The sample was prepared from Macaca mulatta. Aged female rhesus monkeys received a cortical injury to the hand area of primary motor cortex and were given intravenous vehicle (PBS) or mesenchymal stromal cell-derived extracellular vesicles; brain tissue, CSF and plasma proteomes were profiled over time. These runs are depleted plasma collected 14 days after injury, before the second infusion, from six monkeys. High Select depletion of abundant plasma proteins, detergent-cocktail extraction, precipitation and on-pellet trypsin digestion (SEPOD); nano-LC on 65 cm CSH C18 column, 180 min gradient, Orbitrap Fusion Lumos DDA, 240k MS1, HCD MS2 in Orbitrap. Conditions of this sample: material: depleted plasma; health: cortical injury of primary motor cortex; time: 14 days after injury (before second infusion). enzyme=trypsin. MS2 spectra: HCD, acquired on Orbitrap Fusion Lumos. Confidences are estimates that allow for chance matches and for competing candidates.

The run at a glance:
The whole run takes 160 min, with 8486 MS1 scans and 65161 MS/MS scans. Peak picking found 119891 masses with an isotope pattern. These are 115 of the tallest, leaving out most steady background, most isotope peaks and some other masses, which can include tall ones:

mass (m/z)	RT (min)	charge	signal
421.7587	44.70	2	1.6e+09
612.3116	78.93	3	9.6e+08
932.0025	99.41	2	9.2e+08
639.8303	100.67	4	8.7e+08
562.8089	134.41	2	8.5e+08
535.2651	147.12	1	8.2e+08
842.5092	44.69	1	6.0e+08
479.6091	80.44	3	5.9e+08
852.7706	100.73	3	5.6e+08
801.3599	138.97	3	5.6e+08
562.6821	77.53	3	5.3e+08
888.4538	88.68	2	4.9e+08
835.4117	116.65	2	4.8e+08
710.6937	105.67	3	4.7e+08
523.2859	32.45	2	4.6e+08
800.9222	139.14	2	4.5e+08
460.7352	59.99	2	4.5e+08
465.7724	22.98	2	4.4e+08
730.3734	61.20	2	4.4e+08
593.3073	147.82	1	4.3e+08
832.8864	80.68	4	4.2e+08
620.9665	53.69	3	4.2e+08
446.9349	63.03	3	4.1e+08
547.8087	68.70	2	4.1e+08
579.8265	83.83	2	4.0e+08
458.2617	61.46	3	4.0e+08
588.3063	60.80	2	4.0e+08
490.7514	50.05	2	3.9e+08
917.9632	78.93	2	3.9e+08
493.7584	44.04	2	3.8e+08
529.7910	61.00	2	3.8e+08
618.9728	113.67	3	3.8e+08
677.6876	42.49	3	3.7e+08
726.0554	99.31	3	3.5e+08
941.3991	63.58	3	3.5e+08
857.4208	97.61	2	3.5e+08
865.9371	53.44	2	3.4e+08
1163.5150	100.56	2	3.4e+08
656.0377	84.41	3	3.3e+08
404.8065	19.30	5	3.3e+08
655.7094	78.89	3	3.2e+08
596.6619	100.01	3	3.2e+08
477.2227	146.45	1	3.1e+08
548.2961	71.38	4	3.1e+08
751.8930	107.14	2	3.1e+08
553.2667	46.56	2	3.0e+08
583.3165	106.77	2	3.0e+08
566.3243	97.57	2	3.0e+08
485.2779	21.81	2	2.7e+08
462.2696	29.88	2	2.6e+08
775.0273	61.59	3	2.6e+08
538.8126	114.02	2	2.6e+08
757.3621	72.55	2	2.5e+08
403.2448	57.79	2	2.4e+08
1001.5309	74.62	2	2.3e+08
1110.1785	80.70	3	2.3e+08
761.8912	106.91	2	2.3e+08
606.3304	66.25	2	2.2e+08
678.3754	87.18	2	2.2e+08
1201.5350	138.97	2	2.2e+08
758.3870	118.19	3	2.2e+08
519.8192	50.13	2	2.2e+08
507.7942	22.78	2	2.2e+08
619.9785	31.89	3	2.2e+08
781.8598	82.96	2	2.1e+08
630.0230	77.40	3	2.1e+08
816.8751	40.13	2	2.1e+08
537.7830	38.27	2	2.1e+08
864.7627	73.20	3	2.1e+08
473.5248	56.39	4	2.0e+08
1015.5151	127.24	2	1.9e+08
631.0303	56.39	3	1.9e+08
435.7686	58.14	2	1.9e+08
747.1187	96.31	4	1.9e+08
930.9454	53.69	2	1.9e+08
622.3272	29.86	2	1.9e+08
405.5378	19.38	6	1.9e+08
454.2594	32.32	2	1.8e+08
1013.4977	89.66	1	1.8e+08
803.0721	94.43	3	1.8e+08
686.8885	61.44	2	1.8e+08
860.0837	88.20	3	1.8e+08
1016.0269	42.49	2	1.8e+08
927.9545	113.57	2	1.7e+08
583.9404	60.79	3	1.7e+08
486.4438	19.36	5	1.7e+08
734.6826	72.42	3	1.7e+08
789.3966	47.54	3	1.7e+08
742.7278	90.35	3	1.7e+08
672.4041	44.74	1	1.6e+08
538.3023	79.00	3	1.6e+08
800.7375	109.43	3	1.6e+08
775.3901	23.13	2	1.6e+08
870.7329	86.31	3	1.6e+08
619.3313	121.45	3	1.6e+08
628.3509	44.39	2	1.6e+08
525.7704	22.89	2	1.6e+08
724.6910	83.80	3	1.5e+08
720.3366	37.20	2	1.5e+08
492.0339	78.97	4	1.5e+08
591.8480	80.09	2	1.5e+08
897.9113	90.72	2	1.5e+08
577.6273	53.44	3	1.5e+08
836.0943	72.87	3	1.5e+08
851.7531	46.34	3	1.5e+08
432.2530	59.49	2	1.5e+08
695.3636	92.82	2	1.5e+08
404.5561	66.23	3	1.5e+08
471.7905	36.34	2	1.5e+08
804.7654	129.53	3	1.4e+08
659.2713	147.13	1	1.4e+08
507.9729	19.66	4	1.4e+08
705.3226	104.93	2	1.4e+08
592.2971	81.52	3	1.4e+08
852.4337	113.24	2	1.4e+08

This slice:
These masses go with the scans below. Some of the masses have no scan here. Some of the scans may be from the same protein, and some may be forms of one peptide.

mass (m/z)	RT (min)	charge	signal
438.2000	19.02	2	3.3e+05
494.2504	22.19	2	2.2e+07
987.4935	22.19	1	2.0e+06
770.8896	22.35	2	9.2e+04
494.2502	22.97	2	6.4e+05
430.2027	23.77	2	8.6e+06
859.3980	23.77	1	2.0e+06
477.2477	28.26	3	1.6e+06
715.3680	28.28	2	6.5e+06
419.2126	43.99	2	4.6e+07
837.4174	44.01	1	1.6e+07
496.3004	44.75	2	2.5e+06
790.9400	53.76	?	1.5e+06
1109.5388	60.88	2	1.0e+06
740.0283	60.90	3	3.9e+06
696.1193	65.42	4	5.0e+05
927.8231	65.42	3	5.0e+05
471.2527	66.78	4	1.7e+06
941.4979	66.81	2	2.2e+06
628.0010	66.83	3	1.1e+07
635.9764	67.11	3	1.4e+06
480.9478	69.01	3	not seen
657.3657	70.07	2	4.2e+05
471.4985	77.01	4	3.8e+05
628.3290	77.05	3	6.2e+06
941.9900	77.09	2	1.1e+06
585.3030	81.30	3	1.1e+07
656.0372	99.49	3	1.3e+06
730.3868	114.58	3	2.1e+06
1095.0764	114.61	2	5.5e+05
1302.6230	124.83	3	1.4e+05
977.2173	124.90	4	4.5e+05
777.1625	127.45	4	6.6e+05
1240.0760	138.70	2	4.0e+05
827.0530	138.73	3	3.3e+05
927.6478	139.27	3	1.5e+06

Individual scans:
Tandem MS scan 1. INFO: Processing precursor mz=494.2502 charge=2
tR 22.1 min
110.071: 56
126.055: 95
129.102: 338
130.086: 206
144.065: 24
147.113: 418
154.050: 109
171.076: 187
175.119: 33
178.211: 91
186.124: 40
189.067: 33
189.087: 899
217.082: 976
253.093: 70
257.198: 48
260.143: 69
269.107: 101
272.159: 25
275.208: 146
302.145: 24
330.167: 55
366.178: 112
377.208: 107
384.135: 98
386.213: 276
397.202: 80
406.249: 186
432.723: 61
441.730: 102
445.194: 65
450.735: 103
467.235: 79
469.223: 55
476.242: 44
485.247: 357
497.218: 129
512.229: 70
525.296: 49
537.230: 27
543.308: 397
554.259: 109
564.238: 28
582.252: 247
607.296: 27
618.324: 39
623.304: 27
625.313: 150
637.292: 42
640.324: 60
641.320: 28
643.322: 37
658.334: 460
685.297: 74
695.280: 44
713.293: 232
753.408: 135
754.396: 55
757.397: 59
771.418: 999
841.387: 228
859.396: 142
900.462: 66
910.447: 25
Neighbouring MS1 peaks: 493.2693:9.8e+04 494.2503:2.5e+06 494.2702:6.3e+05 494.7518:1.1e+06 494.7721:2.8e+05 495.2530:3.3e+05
Proposed peptide: SELDHMKK
Assignment confidence: 0.99
Also possible: none
Protein: Mannose-binding protein C (MBL1, A0A5F7ZTL1)
Fragment ions: {"y6": 771.418, "b2": 217.082, "a2": 189.087, "y5": 658.334, "y1": 147.113, "y4": 543.308, "prec-H2O²⁺": 485.247, "y1-H2O": 129.102, "y6²⁺": 386.213, "b5": 582.252, "b6": 713.293, "b7": 841.387, "y1-NH3": 130.086, "y3": 406.249, "y2": 275.208, "y6-H2O": 753.408, "internal-LDHM": 497.218, "internal-LDH": 366.178, "a5": 554.259, "y6-H2O²⁺": 377.208, "y7²⁺": 450.735, "y7-H2O²⁺": 441.730, "internal-HM": 269.107, "internal-DHM": 384.135, "internal-HMK": 397.202, "a6": 685.297, "internal-DHMK": 512.229, "internal-DH": 253.093, "internal-MK": 260.143, "y7": 900.462, "b4": 445.194, "y5-H2O": 640.324, "imm. H": 110.071, "y6-NH3": 754.396, "b3": 330.167, "y4-H2O": 525.296, "y2-H2O": 257.198, "b6-H2O": 695.280, "b5-H2O": 564.238, "y4²⁺": 272.159}

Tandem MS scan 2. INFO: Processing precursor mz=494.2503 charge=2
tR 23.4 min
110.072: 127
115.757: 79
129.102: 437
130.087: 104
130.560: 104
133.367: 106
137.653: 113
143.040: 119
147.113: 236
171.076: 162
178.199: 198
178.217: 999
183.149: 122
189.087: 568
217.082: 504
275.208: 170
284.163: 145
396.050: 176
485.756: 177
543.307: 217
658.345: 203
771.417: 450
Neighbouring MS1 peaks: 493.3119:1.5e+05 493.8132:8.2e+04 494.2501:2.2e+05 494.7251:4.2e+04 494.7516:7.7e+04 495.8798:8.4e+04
Same precursor as scan 1. The peaks in common include scan 1's b2, y1, y2, y4 and y6.
Proposed peptide: SELDHMKK
Assignment confidence: 0.99
Also possible: none
Protein: Mannose-binding protein C (MBL1, A0A5F7ZTL1)
Fragment ions: {"a2": 189.087, "b2": 217.082, "y6": 771.417, "y1-H2O": 129.102, "y1": 147.113, "y4": 543.307, "y2": 275.208, "imm. H": 110.072, "y1-NH3": 130.087}

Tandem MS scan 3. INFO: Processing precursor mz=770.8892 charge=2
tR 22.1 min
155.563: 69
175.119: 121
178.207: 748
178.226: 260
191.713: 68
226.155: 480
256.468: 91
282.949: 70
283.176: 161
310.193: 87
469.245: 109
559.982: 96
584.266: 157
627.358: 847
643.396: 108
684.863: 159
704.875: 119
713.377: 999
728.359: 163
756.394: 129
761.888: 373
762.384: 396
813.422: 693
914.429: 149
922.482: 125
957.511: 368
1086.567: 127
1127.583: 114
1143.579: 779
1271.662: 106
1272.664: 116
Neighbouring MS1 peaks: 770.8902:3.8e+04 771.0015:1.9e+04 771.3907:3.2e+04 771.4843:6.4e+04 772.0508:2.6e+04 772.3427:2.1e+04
Proposed peptide: no peptide assigned

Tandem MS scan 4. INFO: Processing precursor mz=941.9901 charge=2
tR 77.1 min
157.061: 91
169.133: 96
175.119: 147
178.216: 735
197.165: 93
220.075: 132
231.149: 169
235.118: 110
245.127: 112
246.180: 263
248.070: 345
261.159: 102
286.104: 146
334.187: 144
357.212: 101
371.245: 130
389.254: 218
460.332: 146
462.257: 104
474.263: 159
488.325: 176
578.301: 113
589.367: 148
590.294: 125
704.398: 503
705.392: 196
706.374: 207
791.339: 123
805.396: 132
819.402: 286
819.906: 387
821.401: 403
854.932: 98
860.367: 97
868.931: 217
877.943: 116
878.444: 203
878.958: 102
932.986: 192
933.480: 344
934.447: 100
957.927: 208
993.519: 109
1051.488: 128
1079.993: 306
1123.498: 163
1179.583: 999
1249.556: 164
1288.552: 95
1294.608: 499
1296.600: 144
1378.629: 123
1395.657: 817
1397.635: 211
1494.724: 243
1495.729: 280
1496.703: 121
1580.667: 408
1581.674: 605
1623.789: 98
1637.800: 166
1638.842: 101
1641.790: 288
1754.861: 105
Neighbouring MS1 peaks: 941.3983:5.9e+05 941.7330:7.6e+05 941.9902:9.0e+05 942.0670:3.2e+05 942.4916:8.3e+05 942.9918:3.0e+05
Proposed peptide: KLFVTN[+0.9840]GERMPFSEVK
Assignment confidence: 0.99
Also possible: none
Protein: Mannose-binding protein C (MBL1, A0A5F7ZTL1)
Fragment ions: {"y10": 1179.583, "y12": 1395.657, "b6": 704.398, "y11": 1294.608, "y14²⁺": 821.401, "b14²⁺ 13C": 819.906, "prec-NH3²⁺": 933.480, "y14": 1641.790, "b14²⁺": 819.402, "y13 13C": 1495.729, "y2": 246.180, "y13": 1494.724, "b3": 389.254, "b15²⁺": 868.931, "y6": 706.374, "y15²⁺ 13C": 878.444, "prec-H2O²⁺": 932.986, "b4": 488.325, "b14": 1637.800, "b5": 589.367, "b3-H2O": 371.245, "y10²⁺": 590.294, "y12-NH3": 1378.629, "y15²⁺": 877.943, "internal-PF": 245.127, "y8": 993.519, "y15": 1754.861, "y4": 462.257, "internal-LF": 261.159, "y3-H2O": 357.212, "y14-H2O": 1623.789}

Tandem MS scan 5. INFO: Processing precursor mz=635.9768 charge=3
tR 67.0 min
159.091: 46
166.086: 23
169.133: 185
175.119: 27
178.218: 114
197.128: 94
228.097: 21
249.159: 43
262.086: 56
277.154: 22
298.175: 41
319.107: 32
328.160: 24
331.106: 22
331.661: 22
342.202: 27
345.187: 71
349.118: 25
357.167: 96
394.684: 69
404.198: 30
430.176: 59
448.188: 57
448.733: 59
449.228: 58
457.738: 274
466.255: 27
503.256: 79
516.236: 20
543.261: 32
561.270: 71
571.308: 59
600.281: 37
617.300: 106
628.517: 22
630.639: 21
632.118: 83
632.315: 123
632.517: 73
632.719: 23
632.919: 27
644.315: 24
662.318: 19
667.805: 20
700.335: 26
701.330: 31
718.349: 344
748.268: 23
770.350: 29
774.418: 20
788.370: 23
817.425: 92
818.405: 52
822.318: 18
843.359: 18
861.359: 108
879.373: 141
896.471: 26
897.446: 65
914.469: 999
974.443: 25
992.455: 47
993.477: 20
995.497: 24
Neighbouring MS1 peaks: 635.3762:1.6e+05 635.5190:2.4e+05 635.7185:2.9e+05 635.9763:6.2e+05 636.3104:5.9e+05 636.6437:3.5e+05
Proposed peptide: TC[+57.0215]SVITC[+57.0215]GIPVTNGTP[+15.9949]GR
Assignment confidence: 0.75
Also possible: none
Protein: Mannose-binding protein C (MBL1, A0A5F7ZTL1), if the peptide is right
Fragment ions: {"y9": 914.469, "y7": 718.349, "y9²⁺": 457.738, "internal-PV-CO": 169.133, "b8": 879.373, "b8-H2O": 861.359, "y6": 617.300, "internal-PV": 197.128, "y5": 503.256, "y3": 345.187, "b5": 561.270, "y9-NH3": 897.446, "y9-H2O²⁺": 448.733, "b4-H2O": 430.176, "y9-NH3²⁺": 449.228, "b4": 448.188, "b2": 262.086, "b9": 992.455, "internal-PVT": 298.175, "b5-H2O": 543.261, "internal-TC[+57.0215]G": 319.107, "y1": 175.119, "y7-H2O": 700.335, "b9-H2O": 974.443, "b3": 349.118, "y3-NH3": 328.160, "b3-H2O": 331.106, "b6": 662.318}

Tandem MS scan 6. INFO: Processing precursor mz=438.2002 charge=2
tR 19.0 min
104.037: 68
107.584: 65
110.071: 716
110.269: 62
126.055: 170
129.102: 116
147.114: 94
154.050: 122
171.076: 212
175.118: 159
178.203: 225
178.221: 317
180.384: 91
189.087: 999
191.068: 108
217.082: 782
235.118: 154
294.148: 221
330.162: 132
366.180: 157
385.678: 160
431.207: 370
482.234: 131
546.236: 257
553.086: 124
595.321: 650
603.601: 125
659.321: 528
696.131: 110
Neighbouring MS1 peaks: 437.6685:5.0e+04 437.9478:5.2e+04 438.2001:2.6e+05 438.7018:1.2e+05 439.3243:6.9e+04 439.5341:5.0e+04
Relative to scan 1, this peptide measures about 112.10 Da lighter. Shared peaks include that scan's b2, b3 and y1. Moved by the same mass: scan 1's y3 to 294.148 (y2 here), y4 to 431.207 (y3 here), y5 to 546.236 (y4 here), y6 to 659.321 (y5 here).
Proposed peptide: SELDHM[+15.9949]K
Assignment confidence: 0.99
Also possible: none
Protein: Mannose-binding protein C (MBL1, A0A5F7ZTL1)
Fragment ions: {"a2": 189.087, "b2": 217.082, "imm. H": 110.071, "y5-CH4SO": 595.321, "y5": 659.321, "y3": 431.207, "y4": 546.236, "y2": 294.148, "y6-H2O²⁺": 385.678, "internal-LDH": 366.180, "b3": 330.162, "y4-CH4SO": 482.234, "y1-H2O": 129.102, "y1": 147.114}

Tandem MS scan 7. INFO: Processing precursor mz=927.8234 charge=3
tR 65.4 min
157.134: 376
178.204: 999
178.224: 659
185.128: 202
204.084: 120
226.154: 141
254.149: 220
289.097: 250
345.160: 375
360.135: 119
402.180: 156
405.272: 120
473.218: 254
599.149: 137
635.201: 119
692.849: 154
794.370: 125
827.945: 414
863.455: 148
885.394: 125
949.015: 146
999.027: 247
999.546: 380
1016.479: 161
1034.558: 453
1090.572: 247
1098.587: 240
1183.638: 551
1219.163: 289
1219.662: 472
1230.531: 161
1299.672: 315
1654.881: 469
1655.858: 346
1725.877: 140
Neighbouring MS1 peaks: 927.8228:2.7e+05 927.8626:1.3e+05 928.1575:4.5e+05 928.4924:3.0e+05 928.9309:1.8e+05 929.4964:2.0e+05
Proposed peptide: ALC[+57.0215]AGLQATVAAPKNAEENKAIQDVAK
Assignment confidence: 0.90
Also possible: none
Protein: Mannose-binding protein C (MBL1, A0A5F7ZTL1)
Fragment ions: {"y23²⁺": 1183.638, "y24²⁺ 13C": 1219.662, "y15": 1654.881, "y20²⁺": 1034.558, "y15²⁺": 827.945, "a2": 157.134, "b3": 345.160, "y24²⁺": 1219.163, "b5": 473.218, "internal-C[+57.0215]AG": 289.097, "y19²⁺": 999.027, "y21²⁺": 1098.587, "b2": 185.128, "internal-LC[+57.0215]AG": 402.180, "y16²⁺": 863.455, "internal-PK": 226.154}

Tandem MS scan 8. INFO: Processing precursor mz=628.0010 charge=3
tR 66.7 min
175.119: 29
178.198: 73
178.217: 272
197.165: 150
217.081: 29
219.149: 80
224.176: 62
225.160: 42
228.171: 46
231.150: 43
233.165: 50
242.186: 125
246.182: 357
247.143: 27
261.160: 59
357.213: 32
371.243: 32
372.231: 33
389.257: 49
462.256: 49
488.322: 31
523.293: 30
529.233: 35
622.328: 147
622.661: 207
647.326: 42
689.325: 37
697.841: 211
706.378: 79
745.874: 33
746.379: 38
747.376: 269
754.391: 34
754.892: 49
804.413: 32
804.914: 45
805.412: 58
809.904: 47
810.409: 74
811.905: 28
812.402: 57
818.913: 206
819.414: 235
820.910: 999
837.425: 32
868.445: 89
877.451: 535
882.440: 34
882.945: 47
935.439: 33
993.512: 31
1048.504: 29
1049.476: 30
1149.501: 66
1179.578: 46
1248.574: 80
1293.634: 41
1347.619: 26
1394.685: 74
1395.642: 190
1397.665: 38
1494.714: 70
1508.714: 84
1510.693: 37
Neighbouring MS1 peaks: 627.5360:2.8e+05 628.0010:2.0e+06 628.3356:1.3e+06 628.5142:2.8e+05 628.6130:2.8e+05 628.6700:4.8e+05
Relative to scan 4, the neutral mass is about 0.98 Da lighter. Shared peaks include scan 4's b3, b4, y2, y4, y6, y8 and y10. Shifted by that mass, divided by the ion's charge: that scan's b14²⁺ to 818.913, b15²⁺ to 868.445, y11 to 1293.634, y12 to 1394.685, y14²⁺ to 820.910.
Proposed peptide: KLFVTNGERMPFSEVK
Assignment confidence: 0.99
Also possible: none
Protein: Mannose-binding protein C (MBL1, A0A5F7ZTL1)
Fragment ions: {"y14²⁺": 820.910, "y15²⁺": 877.451, "y2": 246.182, "y13²⁺": 747.376, "y7-H2O": 819.414, "y12²⁺": 697.841, "prec-NH3³⁺ 13C": 622.661, "b14²⁺": 818.913, "prec-NH3³⁺": 622.328, "b2": 242.186, "b15²⁺": 868.445, "internal-FV-CO": 219.149, "y6": 706.378, "y12": 1394.685, "b14-H2O²⁺ 13C": 810.409, "b2-H2O": 224.176, "internal-LF": 261.160, "y14-NH3²⁺": 812.402, "internal-LF-CO": 233.165, "b13²⁺ 13C": 754.892, "y4": 462.256, "b3": 389.257, "b14-H2O²⁺": 809.904, "y10": 1179.578, "y2-H2O": 228.171, "b2-NH3": 225.160, "y11": 1293.634, "b13-NH3²⁺ 13C": 746.379, "y12-NH3²⁺": 689.325, "b13²⁺": 754.391, "b13-NH3²⁺": 745.874, "b3-NH3": 372.231, "y3-H2O": 357.213, "y7": 837.425, "b3-H2O": 371.243, "y8": 993.512, "b4": 488.322, "b9²⁺": 523.293, "internal-SE": 217.081, "y14-H2O²⁺": 811.905, "internal-FV": 247.143}

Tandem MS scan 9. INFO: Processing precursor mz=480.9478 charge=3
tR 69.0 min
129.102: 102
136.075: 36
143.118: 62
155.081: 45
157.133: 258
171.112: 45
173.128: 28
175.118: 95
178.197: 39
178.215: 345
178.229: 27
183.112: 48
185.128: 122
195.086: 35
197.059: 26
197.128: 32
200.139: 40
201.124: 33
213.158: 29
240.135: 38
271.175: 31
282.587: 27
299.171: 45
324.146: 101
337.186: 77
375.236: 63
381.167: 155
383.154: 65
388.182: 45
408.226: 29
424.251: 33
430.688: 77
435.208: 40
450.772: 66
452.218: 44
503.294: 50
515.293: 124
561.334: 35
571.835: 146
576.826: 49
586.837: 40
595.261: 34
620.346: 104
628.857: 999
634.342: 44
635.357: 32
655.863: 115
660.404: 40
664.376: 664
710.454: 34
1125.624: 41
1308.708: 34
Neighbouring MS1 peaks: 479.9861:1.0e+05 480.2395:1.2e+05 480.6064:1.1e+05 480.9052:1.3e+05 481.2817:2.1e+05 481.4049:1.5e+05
Proposed peptide: LANLERQLQSLR
Assignment confidence: 0.99
Also possible: none
Protein: Mannose-binding protein C (MBL1, A0A5F7ZTL1)
Fragment ions: {"y10²⁺": 628.857, "y11²⁺": 664.376, "a2": 157.133, "y9²⁺": 571.835, "y8²⁺": 515.293, "b2": 185.128, "y11-NH3²⁺": 655.863, "y10-NH3²⁺": 620.346, "y1": 175.118, "y7²⁺": 450.772, "y3": 375.236, "y4": 503.294, "internal-SL-H2O": 183.112, "b3": 299.171, "internal-SL": 201.124, "a3": 271.175, "internal-SL-CO": 173.128}

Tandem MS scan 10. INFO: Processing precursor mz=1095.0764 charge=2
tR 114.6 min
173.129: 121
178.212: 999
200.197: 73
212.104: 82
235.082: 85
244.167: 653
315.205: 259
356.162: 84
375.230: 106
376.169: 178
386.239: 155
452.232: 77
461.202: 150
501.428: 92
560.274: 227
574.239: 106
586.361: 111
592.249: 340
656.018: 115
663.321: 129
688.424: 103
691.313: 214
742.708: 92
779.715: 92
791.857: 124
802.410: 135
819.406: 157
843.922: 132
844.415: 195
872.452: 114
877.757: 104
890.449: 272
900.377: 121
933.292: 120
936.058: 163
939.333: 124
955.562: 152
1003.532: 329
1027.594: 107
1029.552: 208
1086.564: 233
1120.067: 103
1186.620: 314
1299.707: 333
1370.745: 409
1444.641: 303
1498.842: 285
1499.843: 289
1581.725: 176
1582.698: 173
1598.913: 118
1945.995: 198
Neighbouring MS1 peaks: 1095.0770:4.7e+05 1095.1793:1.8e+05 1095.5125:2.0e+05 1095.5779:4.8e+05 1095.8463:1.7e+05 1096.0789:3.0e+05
Proposed peptide: MPFSEVKALC[+57.0215]AGLQATVAAPK
Assignment confidence: 0.99
Also possible: none
Protein: Mannose-binding protein C (MBL1, A0A5F7ZTL1)
Fragment ions: {"y2": 244.167, "y14": 1370.745, "b5": 592.249, "y13": 1299.707, "b9": 1003.532, "y12": 1186.620, "y15 13C": 1499.843, "y15": 1498.842, "b8": 890.449, "y3": 315.205, "prec-NH3²⁺": 1086.564, "internal-PFSEV": 560.274, "b6": 691.313, "y20²⁺": 1029.552, "b19": 1945.995, "b16-NH3²⁺": 844.415, "b3": 376.169, "b7": 819.406, "y4": 386.239, "y10": 955.562, "internal-PFSE": 461.202, "b15²⁺": 802.410, "b16-H2O²⁺": 843.922, "a6": 663.321, "y6": 586.361, "b5-H2O": 574.239}

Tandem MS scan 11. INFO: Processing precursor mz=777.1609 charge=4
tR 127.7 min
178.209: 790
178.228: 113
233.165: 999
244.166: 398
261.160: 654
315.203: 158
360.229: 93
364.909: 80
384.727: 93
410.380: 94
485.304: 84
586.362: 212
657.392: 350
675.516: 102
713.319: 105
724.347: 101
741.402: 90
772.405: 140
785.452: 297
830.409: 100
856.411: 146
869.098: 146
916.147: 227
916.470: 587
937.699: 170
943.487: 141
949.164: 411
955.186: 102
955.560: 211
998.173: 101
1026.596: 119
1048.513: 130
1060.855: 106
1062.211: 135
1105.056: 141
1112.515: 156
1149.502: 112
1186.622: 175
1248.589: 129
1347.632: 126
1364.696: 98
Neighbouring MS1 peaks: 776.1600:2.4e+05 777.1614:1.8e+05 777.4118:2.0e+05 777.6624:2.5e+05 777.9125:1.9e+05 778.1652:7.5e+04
Against scan 10, this peptide measures about 916.48 Da heavier. The peaks in common include that scan's y2, y3, y6, y10 and y12.
Proposed peptide: LFVTNGERMPFSEVKALC[+57.0215]AGLQATVAAPK
Assignment confidence: 0.90
Also possible: none
Protein: Mannose-binding protein C (MBL1, A0A5F7ZTL1)
Fragment ions: {"a2": 233.165, "b2": 261.160, "y27³⁺": 949.164, "y2": 244.166, "y7": 657.392, "y8": 785.452, "y26³⁺": 916.147, "y6": 586.362, "y10": 955.560, "y12": 1186.622, "y3": 315.203, "b9": 1048.513, "y11": 1026.596, "y28³⁺": 998.173, "y26-H2O²⁺": 1364.696, "b3": 360.229, "y15-NH3²⁺": 741.402, "y5": 485.304}

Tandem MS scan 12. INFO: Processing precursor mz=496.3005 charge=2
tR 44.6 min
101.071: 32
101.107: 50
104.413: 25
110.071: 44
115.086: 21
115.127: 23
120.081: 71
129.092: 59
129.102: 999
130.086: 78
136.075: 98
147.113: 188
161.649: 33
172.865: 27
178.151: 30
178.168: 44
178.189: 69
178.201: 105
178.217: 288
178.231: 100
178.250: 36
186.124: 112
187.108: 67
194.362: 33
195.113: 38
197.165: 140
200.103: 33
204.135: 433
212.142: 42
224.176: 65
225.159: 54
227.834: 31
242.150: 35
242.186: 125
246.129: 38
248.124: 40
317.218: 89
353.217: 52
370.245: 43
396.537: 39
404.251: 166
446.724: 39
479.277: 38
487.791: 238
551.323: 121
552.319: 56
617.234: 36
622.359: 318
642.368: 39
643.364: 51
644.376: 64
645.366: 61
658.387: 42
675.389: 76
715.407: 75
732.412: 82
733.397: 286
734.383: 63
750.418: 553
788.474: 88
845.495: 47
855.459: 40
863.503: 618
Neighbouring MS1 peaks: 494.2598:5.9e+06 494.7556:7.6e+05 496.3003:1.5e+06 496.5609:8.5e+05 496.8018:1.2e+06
Proposed peptide: KLQAFSLGK
Assignment confidence: 0.99
Also possible: none
Protein: Mannose-binding protein C (MBL1, A0A5F7ZTL1)
Fragment ions: {"y1-H2O": 129.102, "y8": 863.503, "y7": 750.418, "y2": 204.135, "y6": 622.359, "y7-NH3": 733.397, "prec-NH3²⁺": 487.791, "y1": 147.113, "y4": 404.251, "b2": 242.186, "y5": 551.323, "y2-H2O": 186.124, "y3": 317.218, "b7": 788.474, "y7-H2O": 732.412, "y1-NH3": 130.086, "b6": 675.389, "imm. F": 120.081, "y2-NH3": 187.108, "b2-H2O": 224.176, "b2-NH3": 225.159, "b3-NH3": 353.217, "a1": 101.107, "b8": 845.495, "b3": 370.245, "b4-H2O²⁺": 212.142, "internal-LQ": 242.150, "internal-QA": 200.103, "imm. Q": 101.071}

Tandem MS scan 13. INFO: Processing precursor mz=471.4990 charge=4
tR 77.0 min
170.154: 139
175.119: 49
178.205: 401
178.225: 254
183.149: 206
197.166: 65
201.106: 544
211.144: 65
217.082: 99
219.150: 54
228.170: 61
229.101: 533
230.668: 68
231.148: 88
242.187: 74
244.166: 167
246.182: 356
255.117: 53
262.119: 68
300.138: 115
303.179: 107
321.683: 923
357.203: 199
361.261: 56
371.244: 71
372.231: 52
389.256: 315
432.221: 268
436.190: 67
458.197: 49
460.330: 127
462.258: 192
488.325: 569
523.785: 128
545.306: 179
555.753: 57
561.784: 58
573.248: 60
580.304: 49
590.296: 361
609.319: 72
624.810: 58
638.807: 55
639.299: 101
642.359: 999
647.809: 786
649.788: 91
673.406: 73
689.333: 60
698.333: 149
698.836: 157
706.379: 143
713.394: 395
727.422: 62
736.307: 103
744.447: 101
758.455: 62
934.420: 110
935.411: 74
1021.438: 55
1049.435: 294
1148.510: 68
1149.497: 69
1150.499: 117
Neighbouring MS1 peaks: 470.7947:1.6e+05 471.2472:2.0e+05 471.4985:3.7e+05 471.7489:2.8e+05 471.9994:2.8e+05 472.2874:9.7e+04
The same neutral mass as scan 4, at another charge and at about the same time. The peaks in common include scan 4's b3, b4, y2, y4, y6 and y10²⁺.
Proposed peptide: KLFVTN[+0.9840]GERMPFSEVK
Assignment confidence: 0.99
Also possible: none
Protein: Mannose-binding protein C (MBL1, A0A5F7ZTL1)
Fragment ions: {"y11²⁺": 647.809, "b4": 488.325, "y10²⁺": 590.296, "y2": 246.182, "b3": 389.256, "y4": 462.258, "y12²⁺ 13C": 698.836, "y12²⁺": 698.333, "y6": 706.379, "b9²⁺": 523.785, "a4": 460.330, "y11-NH3²⁺": 639.299, "b2": 242.187, "y5": 609.319, "b3-H2O": 371.244, "y2-H2O": 228.170, "y12-H2O²⁺": 689.333, "y9²⁺": 561.784, "a3": 361.261, "y11-H2O²⁺": 638.807, "b3-NH3": 372.231, "b10-H2O²⁺": 580.304, "internal-N[+0.9840]GER": 458.197}

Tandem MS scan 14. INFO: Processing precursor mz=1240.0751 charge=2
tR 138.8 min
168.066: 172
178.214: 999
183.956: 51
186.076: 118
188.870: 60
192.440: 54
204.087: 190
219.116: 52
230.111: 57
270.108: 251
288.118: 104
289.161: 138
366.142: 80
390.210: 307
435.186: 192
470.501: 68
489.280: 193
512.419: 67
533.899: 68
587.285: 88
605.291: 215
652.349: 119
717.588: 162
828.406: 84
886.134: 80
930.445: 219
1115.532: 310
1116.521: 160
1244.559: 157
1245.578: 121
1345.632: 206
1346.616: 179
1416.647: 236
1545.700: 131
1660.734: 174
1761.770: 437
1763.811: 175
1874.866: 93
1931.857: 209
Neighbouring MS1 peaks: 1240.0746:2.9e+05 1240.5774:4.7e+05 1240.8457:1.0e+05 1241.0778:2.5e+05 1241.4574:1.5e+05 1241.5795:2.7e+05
Proposed peptide: DTAFLGITDEATEGQFMYVTGGR
Assignment confidence: 0.99
Also possible: none
Protein: Mannose-binding protein C (MBL1, A0A5F7ZTL1)
Fragment ions: {"y16": 1761.770, "y10": 1115.532, "y4": 390.210, "b3-H2O": 270.108, "y13": 1416.647, "y8": 930.445, "b6": 605.291, "y18": 1931.857, "y12": 1345.632, "y5": 489.280, "b4": 435.186, "b13-H2O": 1346.616, "y15": 1660.734, "b11-H2O": 1116.521, "y11": 1244.559, "y3": 289.161, "y14": 1545.700, "y6": 652.349, "b3": 288.118, "y17": 1874.866, "b6-H2O": 587.285}

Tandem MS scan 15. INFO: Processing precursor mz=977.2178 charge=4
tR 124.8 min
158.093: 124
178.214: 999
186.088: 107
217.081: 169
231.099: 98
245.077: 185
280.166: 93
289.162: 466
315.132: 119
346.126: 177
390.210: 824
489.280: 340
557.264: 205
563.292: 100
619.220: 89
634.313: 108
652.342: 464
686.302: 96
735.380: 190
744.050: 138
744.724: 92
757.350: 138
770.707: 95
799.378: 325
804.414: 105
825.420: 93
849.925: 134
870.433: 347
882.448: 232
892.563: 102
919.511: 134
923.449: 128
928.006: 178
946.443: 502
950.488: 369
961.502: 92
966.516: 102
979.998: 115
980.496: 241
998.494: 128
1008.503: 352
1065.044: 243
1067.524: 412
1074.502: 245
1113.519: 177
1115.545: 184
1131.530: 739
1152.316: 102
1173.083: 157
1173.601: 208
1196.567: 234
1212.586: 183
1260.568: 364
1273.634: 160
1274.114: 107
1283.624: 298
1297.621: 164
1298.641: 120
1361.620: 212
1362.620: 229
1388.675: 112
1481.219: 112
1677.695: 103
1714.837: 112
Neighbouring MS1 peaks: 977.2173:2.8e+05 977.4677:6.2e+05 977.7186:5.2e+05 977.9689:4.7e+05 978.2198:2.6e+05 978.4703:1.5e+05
Compared with scan 14, the neutral mass is about 1426.71 Da heavier. Recurring here: that scan's y3, y4, y5 and y6.
Proposed peptide: NAEENKAIQDVAKDTAFLGITDEATEGQFM[+15.9949]YVTGGR
Assignment confidence: 0.99
Also possible: none
Protein: Mannose-binding protein C (MBL1, A0A5F7ZTL1)
Fragment ions: {"y4": 390.210, "y10": 1131.530, "y8": 946.443, "y3": 289.162, "y6": 652.342, "y10-CH4SO": 1067.524, "y11": 1260.568, "b19²⁺": 1008.503, "b8": 870.433, "y5": 489.280, "y7": 799.378, "b12": 1283.624, "y9": 1074.502, "b20²⁺": 1065.044, "b18²⁺ 13C": 980.496, "y11-CH4SO": 1196.567, "y8-CH4SO": 882.448, "y12 13C": 1362.620, "y12": 1361.620, "b10²⁺": 557.264, "y7-CH4SO": 735.380, "internal-DE": 245.077, "b11": 1212.586, "internal-TDE": 346.126, "b10": 1113.519, "internal-DT": 217.081, "y12-CH4SO": 1297.621, "b22²⁺": 1173.083, "b7": 757.350, "b21³⁺": 744.050, "b16²⁺": 849.925, "b9": 998.494, "b17²⁺": 923.449, "a2": 158.093, "b3": 315.132, "b18²⁺": 979.998, "y26-NH3²⁺": 1388.675, "b2": 186.088, "internal-TE": 231.099, "b6": 686.302}

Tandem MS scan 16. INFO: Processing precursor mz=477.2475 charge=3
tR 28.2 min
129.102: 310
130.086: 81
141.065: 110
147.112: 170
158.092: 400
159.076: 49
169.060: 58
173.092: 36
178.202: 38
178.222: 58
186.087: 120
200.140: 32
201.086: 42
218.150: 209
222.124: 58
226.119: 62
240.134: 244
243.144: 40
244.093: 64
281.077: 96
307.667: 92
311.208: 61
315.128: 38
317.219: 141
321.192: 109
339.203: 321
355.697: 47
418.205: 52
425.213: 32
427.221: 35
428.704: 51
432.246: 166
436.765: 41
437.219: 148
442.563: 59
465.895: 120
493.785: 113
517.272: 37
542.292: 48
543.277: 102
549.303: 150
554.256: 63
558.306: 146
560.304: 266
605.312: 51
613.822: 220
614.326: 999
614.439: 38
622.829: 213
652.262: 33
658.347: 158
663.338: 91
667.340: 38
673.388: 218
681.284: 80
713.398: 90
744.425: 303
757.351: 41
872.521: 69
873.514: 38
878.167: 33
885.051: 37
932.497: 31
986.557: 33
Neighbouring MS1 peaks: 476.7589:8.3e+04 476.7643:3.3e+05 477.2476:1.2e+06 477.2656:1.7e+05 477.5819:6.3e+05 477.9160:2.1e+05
Against scan 15, the neutral mass is about 2476.12 Da lighter. The peaks in common include scan 15's b2, b3 and b7.
Proposed peptide: NAEENKAIQDVAK
Assignment confidence: 0.99
Also possible: none
Protein: Mannose-binding protein C (MBL1, A0A5F7ZTL1)
Fragment ions: {"a2": 158.092, "y1-H2O": 129.102, "y7": 744.425, "y5": 560.304, "y11-H2O²⁺": 613.822, "y6": 673.388, "y11²⁺": 622.829, "y2": 218.150, "y1": 147.112, "y4": 432.246, "y12²⁺": 658.347, "y10-H2O²⁺": 549.303, "y10²⁺": 558.306, "y3": 317.219, "b2": 186.087, "y9²⁺": 493.785, "y5-NH3": 543.277, "y1-NH3": 130.086, "y8": 872.521, "internal-EN": 244.093, "b2-NH3": 169.060, "y5-H2O": 542.292, "internal-AE": 201.086, "y8²⁺": 436.765, "b7": 757.351, "internal-NK": 243.144, "b3": 315.128, "internal-AE-CO": 173.092, "y9": 986.557, "y2-H2O": 200.140}

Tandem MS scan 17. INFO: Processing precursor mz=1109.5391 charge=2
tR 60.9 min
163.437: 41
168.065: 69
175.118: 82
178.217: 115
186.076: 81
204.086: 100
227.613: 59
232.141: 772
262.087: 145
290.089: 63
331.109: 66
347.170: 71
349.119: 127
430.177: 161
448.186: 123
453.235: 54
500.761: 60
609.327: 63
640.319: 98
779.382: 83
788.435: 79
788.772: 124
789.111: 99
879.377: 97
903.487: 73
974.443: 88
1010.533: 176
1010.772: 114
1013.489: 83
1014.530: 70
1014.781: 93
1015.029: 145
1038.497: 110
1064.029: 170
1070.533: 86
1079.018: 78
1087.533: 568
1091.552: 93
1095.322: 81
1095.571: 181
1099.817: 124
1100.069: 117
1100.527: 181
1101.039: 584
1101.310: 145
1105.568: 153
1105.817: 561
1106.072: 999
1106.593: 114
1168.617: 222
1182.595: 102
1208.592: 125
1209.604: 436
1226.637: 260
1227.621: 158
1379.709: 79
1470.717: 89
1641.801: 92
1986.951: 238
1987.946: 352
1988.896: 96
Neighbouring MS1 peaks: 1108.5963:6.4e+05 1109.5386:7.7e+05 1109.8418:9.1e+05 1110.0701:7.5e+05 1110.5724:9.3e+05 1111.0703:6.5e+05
Proposed peptide: TC[+57.0215]SVITC[+57.0215]GIPVTNGTPGRDGR
Assignment confidence: 0.90
Also possible: none
Protein: Mannose-binding protein C (MBL1, A0A5F7ZTL1)
Fragment ions: {"y2": 232.141, "prec-NH3²⁺": 1101.039, "y12-NH3": 1209.604, "b19 13C": 1987.946, "y12": 1226.637, "b19": 1986.951, "prec-H2O²⁺": 1100.527, "b4-H2O": 430.177, "b2": 262.087, "b3": 349.119, "b4": 448.186, "y6-NH3": 640.319, "b8": 879.377, "b9-H2O": 974.443, "y10-NH3": 1013.489, "y1": 175.118, "y14-NH3": 1379.709, "y3": 347.170, "b3-H2O": 331.109}

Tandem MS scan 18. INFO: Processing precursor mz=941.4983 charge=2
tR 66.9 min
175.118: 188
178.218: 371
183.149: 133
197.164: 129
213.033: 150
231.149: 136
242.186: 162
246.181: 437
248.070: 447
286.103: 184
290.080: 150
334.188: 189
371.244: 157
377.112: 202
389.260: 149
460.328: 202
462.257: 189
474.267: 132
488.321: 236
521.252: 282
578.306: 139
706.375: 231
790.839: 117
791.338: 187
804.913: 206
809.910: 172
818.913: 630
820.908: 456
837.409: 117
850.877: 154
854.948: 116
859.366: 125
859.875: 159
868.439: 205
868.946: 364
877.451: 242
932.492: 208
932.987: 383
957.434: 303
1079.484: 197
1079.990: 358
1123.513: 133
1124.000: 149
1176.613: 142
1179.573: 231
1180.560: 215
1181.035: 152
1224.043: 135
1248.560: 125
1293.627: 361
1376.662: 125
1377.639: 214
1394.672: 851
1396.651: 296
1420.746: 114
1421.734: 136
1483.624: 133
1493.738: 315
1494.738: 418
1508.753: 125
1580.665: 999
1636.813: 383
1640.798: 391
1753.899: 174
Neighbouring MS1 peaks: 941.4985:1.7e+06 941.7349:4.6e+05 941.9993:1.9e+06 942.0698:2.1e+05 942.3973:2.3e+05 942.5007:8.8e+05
The same neutral mass as scan 8, at another charge and at about the same time. Recurring here: that scan's y4, y6, y7, y10, y11, y12, y14²⁺ and y15²⁺.
Proposed peptide: KLFVTNGERMPFSEVK
Assignment confidence: 0.99
Also possible: none
Protein: Mannose-binding protein C (MBL1, A0A5F7ZTL1)
Fragment ions: {"y12": 1394.672, "b14²⁺": 818.913, "y14²⁺": 820.908, "y2": 246.181, "y13 13C": 1494.738, "y14": 1640.798, "prec-NH3²⁺": 932.987, "b14": 1636.813, "y15-NH3²⁺": 868.946, "y11": 1293.627, "y13": 1493.738, "y15²⁺": 877.451, "b4": 488.321, "y6": 706.375, "y10": 1179.573, "y12-NH3": 1377.639, "prec-H2O²⁺": 932.492, "b15²⁺": 868.439, "a4": 460.328, "y4": 462.257, "y15": 1753.899, "b14-H2O²⁺": 809.910, "b2": 242.186, "b3-H2O": 371.244, "b3": 389.260, "b10": 1176.613, "y12-H2O": 1376.662, "y7": 837.409, "b12": 1420.746}

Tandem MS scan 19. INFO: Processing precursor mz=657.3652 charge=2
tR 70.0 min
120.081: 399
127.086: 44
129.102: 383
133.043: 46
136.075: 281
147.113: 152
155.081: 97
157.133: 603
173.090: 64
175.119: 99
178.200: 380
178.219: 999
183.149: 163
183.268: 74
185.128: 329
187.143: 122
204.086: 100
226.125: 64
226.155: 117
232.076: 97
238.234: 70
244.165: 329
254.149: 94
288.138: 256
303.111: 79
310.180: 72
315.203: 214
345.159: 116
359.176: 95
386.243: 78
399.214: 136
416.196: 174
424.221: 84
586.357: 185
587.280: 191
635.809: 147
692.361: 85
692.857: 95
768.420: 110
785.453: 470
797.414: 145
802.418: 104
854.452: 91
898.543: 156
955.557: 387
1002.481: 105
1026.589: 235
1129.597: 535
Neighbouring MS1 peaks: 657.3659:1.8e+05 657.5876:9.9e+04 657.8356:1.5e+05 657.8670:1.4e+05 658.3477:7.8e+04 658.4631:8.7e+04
Against scan 10, this peptide measures about 875.42 Da lighter. The peaks in common include that scan's y2, y3, y4, y6 and y10.
Proposed peptide: ALCAGLQATVAAPK
Assignment confidence: 0.99
Also possible: none
Protein: Mannose-binding protein C (MBL1, A0A5F7ZTL1)
Fragment ions: {"a2": 157.133, "y12": 1129.597, "y8": 785.453, "y10": 955.557, "y1-H2O": 129.102, "y2": 244.165, "b2": 185.128, "b3": 288.138, "y11": 1026.589, "y3": 315.203, "y6": 586.357, "b5": 416.196, "y9": 898.543, "y1": 147.113, "y2-H2O": 226.155, "internal-LCAG": 345.159, "y8-NH3": 768.420, "internal-CAG": 232.076, "internal-AT-H2O": 155.081, "b4": 359.176, "y4": 386.243, "internal-AT": 173.090}

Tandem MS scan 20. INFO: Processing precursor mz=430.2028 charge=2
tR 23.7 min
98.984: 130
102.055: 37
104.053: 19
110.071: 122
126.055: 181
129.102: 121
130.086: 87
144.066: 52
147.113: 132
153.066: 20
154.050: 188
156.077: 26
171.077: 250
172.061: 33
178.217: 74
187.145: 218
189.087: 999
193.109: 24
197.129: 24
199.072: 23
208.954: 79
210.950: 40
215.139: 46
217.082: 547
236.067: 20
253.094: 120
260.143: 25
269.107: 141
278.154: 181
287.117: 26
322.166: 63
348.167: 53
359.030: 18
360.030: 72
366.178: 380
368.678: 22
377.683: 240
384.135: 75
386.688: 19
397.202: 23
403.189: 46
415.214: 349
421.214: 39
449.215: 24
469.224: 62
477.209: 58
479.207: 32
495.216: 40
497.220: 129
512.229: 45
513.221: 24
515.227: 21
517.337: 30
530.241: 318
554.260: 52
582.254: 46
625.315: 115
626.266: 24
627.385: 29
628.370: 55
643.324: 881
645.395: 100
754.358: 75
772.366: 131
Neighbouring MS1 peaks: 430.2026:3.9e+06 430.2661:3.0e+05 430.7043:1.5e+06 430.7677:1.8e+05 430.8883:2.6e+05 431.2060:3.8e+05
Relative to scan 6, this peptide measures about 15.99 Da lighter. The peaks in common include that scan's b2 and y1. Shifted by that mass: scan 6's y2 to 278.154, y3 to 415.214, y4 to 530.241, y5 to 643.324.
Proposed peptide: SELDHMK
Assignment confidence: 0.99
Also possible: none
Protein: Mannose-binding protein C (MBL1, A0A5F7ZTL1)
Fragment ions: {"a2": 189.087, "y5": 643.324, "b2": 217.082, "internal-LDH": 366.178, "y3": 415.214, "y4": 530.241, "y6-H2O²⁺": 377.683, "y2": 278.154, "internal-HM": 269.107, "y1": 147.113, "y6": 772.366, "internal-LDHM": 497.220, "imm. H": 110.071, "y1-H2O": 129.102, "internal-DH": 253.094, "y5-H2O": 625.315, "y1-NH3": 130.086, "internal-DHM": 384.135, "y6-H2O": 754.358, "y5²⁺": 322.166, "a5": 554.260, "b5": 582.254, "y4-H2O": 512.229, "imm. E": 102.055, "y2-H2O": 260.143, "y3-H2O": 397.202, "b2-H2O": 199.072, "imm. M": 104.053, "y6²⁺": 386.688}

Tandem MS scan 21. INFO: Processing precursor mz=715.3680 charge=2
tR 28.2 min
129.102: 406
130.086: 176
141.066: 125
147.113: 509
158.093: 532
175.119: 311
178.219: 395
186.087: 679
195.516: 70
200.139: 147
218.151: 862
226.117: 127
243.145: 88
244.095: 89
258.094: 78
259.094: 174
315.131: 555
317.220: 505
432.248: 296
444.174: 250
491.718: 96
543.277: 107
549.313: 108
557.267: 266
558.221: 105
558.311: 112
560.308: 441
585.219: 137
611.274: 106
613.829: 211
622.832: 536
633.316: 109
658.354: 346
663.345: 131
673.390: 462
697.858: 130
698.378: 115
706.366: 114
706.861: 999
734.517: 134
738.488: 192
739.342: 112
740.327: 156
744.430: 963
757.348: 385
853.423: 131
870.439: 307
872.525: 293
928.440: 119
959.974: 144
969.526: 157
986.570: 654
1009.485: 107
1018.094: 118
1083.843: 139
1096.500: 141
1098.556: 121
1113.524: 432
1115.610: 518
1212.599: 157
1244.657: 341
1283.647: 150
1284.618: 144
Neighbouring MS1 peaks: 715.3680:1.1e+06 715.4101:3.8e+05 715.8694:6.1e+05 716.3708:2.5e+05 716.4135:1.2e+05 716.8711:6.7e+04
The same neutral mass as scan 16, at another charge and at about the same time. The peaks in common include scan 16's y5, y6, y7, y8, y9, y10²⁺, y11²⁺ and y12²⁺.
Proposed peptide: NAEENKAIQDVAK
Assignment confidence: 0.99
Also possible: none
Protein: Mannose-binding protein C (MBL1, A0A5F7ZTL1)
Fragment ions: {"prec-NH3²⁺": 706.861, "y7": 744.430, "y2": 218.151, "b2": 186.087, "y9": 986.570, "b3": 315.131, "y11²⁺": 622.832, "a2": 158.093, "y10": 1115.610, "y1": 147.113, "y3": 317.220, "y6": 673.390, "y5": 560.308, "b10": 1113.524, "y1-H2O": 129.102, "b7": 757.348, "y12²⁺": 658.354, "y11": 1244.657, "b8": 870.439, "y4": 432.248, "y8": 872.525, "b10²⁺": 557.267, "b4": 444.174, "y11-H2O²⁺": 613.829, "y1-NH3": 130.086, "internal-EE": 259.094, "b11": 1212.599, "b7-NH3": 740.327, "b12": 1283.647, "y2-H2O": 200.139, "b10-NH3": 1096.500, "b8-NH3": 853.423, "prec-H2O²⁺": 706.366, "b7-H2O": 739.342, "y10²⁺": 558.311, "b12-H2O²⁺": 633.316, "y10-H2O²⁺": 549.313, "y5-NH3": 543.277, "b5": 558.221, "internal-EN": 244.095, "internal-NK": 243.145}

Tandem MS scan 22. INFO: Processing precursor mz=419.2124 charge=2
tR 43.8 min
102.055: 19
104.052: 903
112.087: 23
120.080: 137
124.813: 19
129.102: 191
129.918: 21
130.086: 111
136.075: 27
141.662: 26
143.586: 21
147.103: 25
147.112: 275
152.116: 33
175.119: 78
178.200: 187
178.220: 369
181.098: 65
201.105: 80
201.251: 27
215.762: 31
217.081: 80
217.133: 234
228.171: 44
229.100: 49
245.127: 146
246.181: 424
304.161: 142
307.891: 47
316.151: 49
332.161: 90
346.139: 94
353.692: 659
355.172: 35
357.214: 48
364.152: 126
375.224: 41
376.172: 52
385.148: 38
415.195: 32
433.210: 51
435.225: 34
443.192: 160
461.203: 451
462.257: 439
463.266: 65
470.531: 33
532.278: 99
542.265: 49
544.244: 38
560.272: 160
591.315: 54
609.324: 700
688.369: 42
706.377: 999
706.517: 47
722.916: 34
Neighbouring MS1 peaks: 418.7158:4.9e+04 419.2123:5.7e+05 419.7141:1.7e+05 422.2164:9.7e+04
Compared with scan 8, this peptide measures about 1044.57 Da lighter. The peaks in common include scan 8's y2, y4 and y6.
Proposed peptide: MPFSEVK
Assignment confidence: 0.99
Also possible: none
Protein: Mannose-binding protein C (MBL1, A0A5F7ZTL1)
Fragment ions: {"y6": 706.377, "imm. M": 104.052, "y5": 609.324, "y6²⁺": 353.692, "internal-PFSE": 461.203, "y4": 462.257, "y2": 246.181, "y1": 147.112, "internal-PF-CO": 217.133, "y1-H2O": 129.102, "internal-PFSEV": 560.272, "internal-PF": 245.127, "imm. F": 120.080, "internal-FSE": 364.152, "y1-NH3": 130.086, "internal-FSE-H2O": 346.139, "internal-PFS": 332.161, "a2": 201.105, "internal-SE": 217.081, "y5-H2O": 591.315, "b3": 376.172, "internal-SEV": 316.151, "b2": 229.100, "y3-H2O": 357.214, "y2-H2O": 228.171, "y6-H2O": 688.369, "y3": 375.224, "imm. E": 102.055}

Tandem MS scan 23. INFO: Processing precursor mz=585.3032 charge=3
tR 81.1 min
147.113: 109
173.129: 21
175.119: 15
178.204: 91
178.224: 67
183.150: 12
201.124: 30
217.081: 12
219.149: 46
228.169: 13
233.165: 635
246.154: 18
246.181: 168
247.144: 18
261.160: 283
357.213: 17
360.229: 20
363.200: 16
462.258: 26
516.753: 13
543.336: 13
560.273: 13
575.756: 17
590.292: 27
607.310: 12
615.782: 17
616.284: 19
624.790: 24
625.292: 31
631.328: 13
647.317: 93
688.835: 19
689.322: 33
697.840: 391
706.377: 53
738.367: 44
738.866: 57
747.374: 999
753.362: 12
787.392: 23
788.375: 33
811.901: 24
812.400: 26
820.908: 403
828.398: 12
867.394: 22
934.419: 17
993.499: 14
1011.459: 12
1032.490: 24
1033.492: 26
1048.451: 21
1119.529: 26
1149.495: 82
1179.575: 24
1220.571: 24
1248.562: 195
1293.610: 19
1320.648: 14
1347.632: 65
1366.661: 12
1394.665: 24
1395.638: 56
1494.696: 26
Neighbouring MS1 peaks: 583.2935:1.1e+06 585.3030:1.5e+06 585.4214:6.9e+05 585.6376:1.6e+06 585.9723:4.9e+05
Against scan 8, the neutral mass is about 128.09 Da lighter. Recurring here: scan 8's y2, y4, y6, y10, y12, y12²⁺, y13²⁺ and y14²⁺. Moved by the same mass: scan 8's b3 to 261.160 (b2 here), b4 to 360.229 (b3 here).
Proposed peptide: LFVTNGERMPFSEVK
Assignment confidence: 0.99
Also possible: none
Protein: Mannose-binding protein C (MBL1, A0A5F7ZTL1)
Fragment ions: {"y13²⁺": 747.374, "a2": 233.165, "y14²⁺": 820.908, "y12²⁺": 697.840, "b2": 261.160, "y2": 246.181, "y1": 147.113, "y11²⁺": 647.317, "y13-NH3²⁺": 738.866, "y6": 706.377, "internal-FV-CO": 219.149, "y13-H2O²⁺": 738.367, "y12-NH3²⁺": 689.322, "internal-VT": 201.124, "y10²⁺": 590.292, "y14-NH3²⁺": 812.400, "y4": 462.258, "y10": 1179.575, "y12": 1394.665, "y14-H2O²⁺": 811.901, "internal-VT-CO": 173.129, "b3": 360.229, "y12-H2O²⁺": 688.835, "internal-FV": 247.144, "y3-H2O": 357.213, "internal-PFSEV": 560.273, "y2-H2O": 228.169, "internal-SE": 217.081}

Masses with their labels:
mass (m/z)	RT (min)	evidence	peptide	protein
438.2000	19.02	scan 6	SELDHM[+15.9949]K	MBL1
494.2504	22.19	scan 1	SELDHMKK	MBL1
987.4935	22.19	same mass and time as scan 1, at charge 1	SELDHMKK	MBL1
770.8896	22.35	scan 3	unlabelled	-
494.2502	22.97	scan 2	SELDHMKK	MBL1
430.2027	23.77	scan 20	SELDHMK	MBL1
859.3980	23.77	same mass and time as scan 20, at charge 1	SELDHMK	MBL1
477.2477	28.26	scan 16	NAEENKAIQDVAK	MBL1
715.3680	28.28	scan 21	NAEENKAIQDVAK	MBL1
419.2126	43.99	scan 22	MPFSEVK	MBL1
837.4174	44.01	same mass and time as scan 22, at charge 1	MPFSEVK	MBL1
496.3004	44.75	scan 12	KLQAFSLGK	MBL1
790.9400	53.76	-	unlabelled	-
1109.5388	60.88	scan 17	TC[+57.0215]SVITC[+57.0215]GIPVTNGTPGRDGR	MBL1
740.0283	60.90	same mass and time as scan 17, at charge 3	TC[+57.0215]SVITC[+57.0215]GIPVTNGTPGRDGR	MBL1
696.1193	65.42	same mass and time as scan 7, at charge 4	ALC[+57.0215]AGLQATVAAPKNAEENKAIQDVAK	MBL1
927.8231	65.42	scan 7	ALC[+57.0215]AGLQATVAAPKNAEENKAIQDVAK	MBL1
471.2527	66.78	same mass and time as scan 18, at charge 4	KLFVTNGERMPFSEVK	MBL1
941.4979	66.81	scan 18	KLFVTNGERMPFSEVK	MBL1
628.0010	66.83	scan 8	KLFVTNGERMPFSEVK	MBL1
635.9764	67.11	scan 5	TC[+57.0215]SVITC[+57.0215]GIPVTNGTP[+15.9949]GR (uncertain)	MBL1, if the peptide is right
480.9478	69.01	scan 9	LANLERQLQSLR	MBL1
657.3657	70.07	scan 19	ALCAGLQATVAAPK	MBL1
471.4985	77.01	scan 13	KLFVTN[+0.9840]GERMPFSEVK	MBL1
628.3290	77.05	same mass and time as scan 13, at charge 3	KLFVTN[+0.9840]GERMPFSEVK	MBL1
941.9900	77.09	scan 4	KLFVTN[+0.9840]GERMPFSEVK	MBL1
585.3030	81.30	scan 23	LFVTNGERMPFSEVK	MBL1
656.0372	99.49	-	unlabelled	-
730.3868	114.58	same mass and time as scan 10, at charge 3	MPFSEVKALC[+57.0215]AGLQATVAAPK	MBL1
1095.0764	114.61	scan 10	MPFSEVKALC[+57.0215]AGLQATVAAPK	MBL1
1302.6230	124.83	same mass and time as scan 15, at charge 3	NAEENKAIQDVAKDTAFLGITDEATEGQFM[+15.9949]YVTGGR	MBL1
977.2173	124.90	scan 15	NAEENKAIQDVAKDTAFLGITDEATEGQFM[+15.9949]YVTGGR	MBL1
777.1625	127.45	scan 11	LFVTNGERMPFSEVKALC[+57.0215]AGLQATVAAPK	MBL1
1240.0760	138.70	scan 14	DTAFLGITDEATEGQFMYVTGGR	MBL1
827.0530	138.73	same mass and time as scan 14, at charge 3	DTAFLGITDEATEGQFMYVTGGR	MBL1
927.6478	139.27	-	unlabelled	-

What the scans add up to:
- Scans 1, 2, 4, 6, 7, 8, 9, 10, 11, 12, 13, 14, 15, 16, 17, 18, 19, 20, 21, 22 and 23: 15 peptides of Mannose-binding protein C (MBL1, A0A5F7ZTL1). These scans cover residues 31-51, 106-133 and 138-203 of its 275 residues. Scan 5 may belong here too.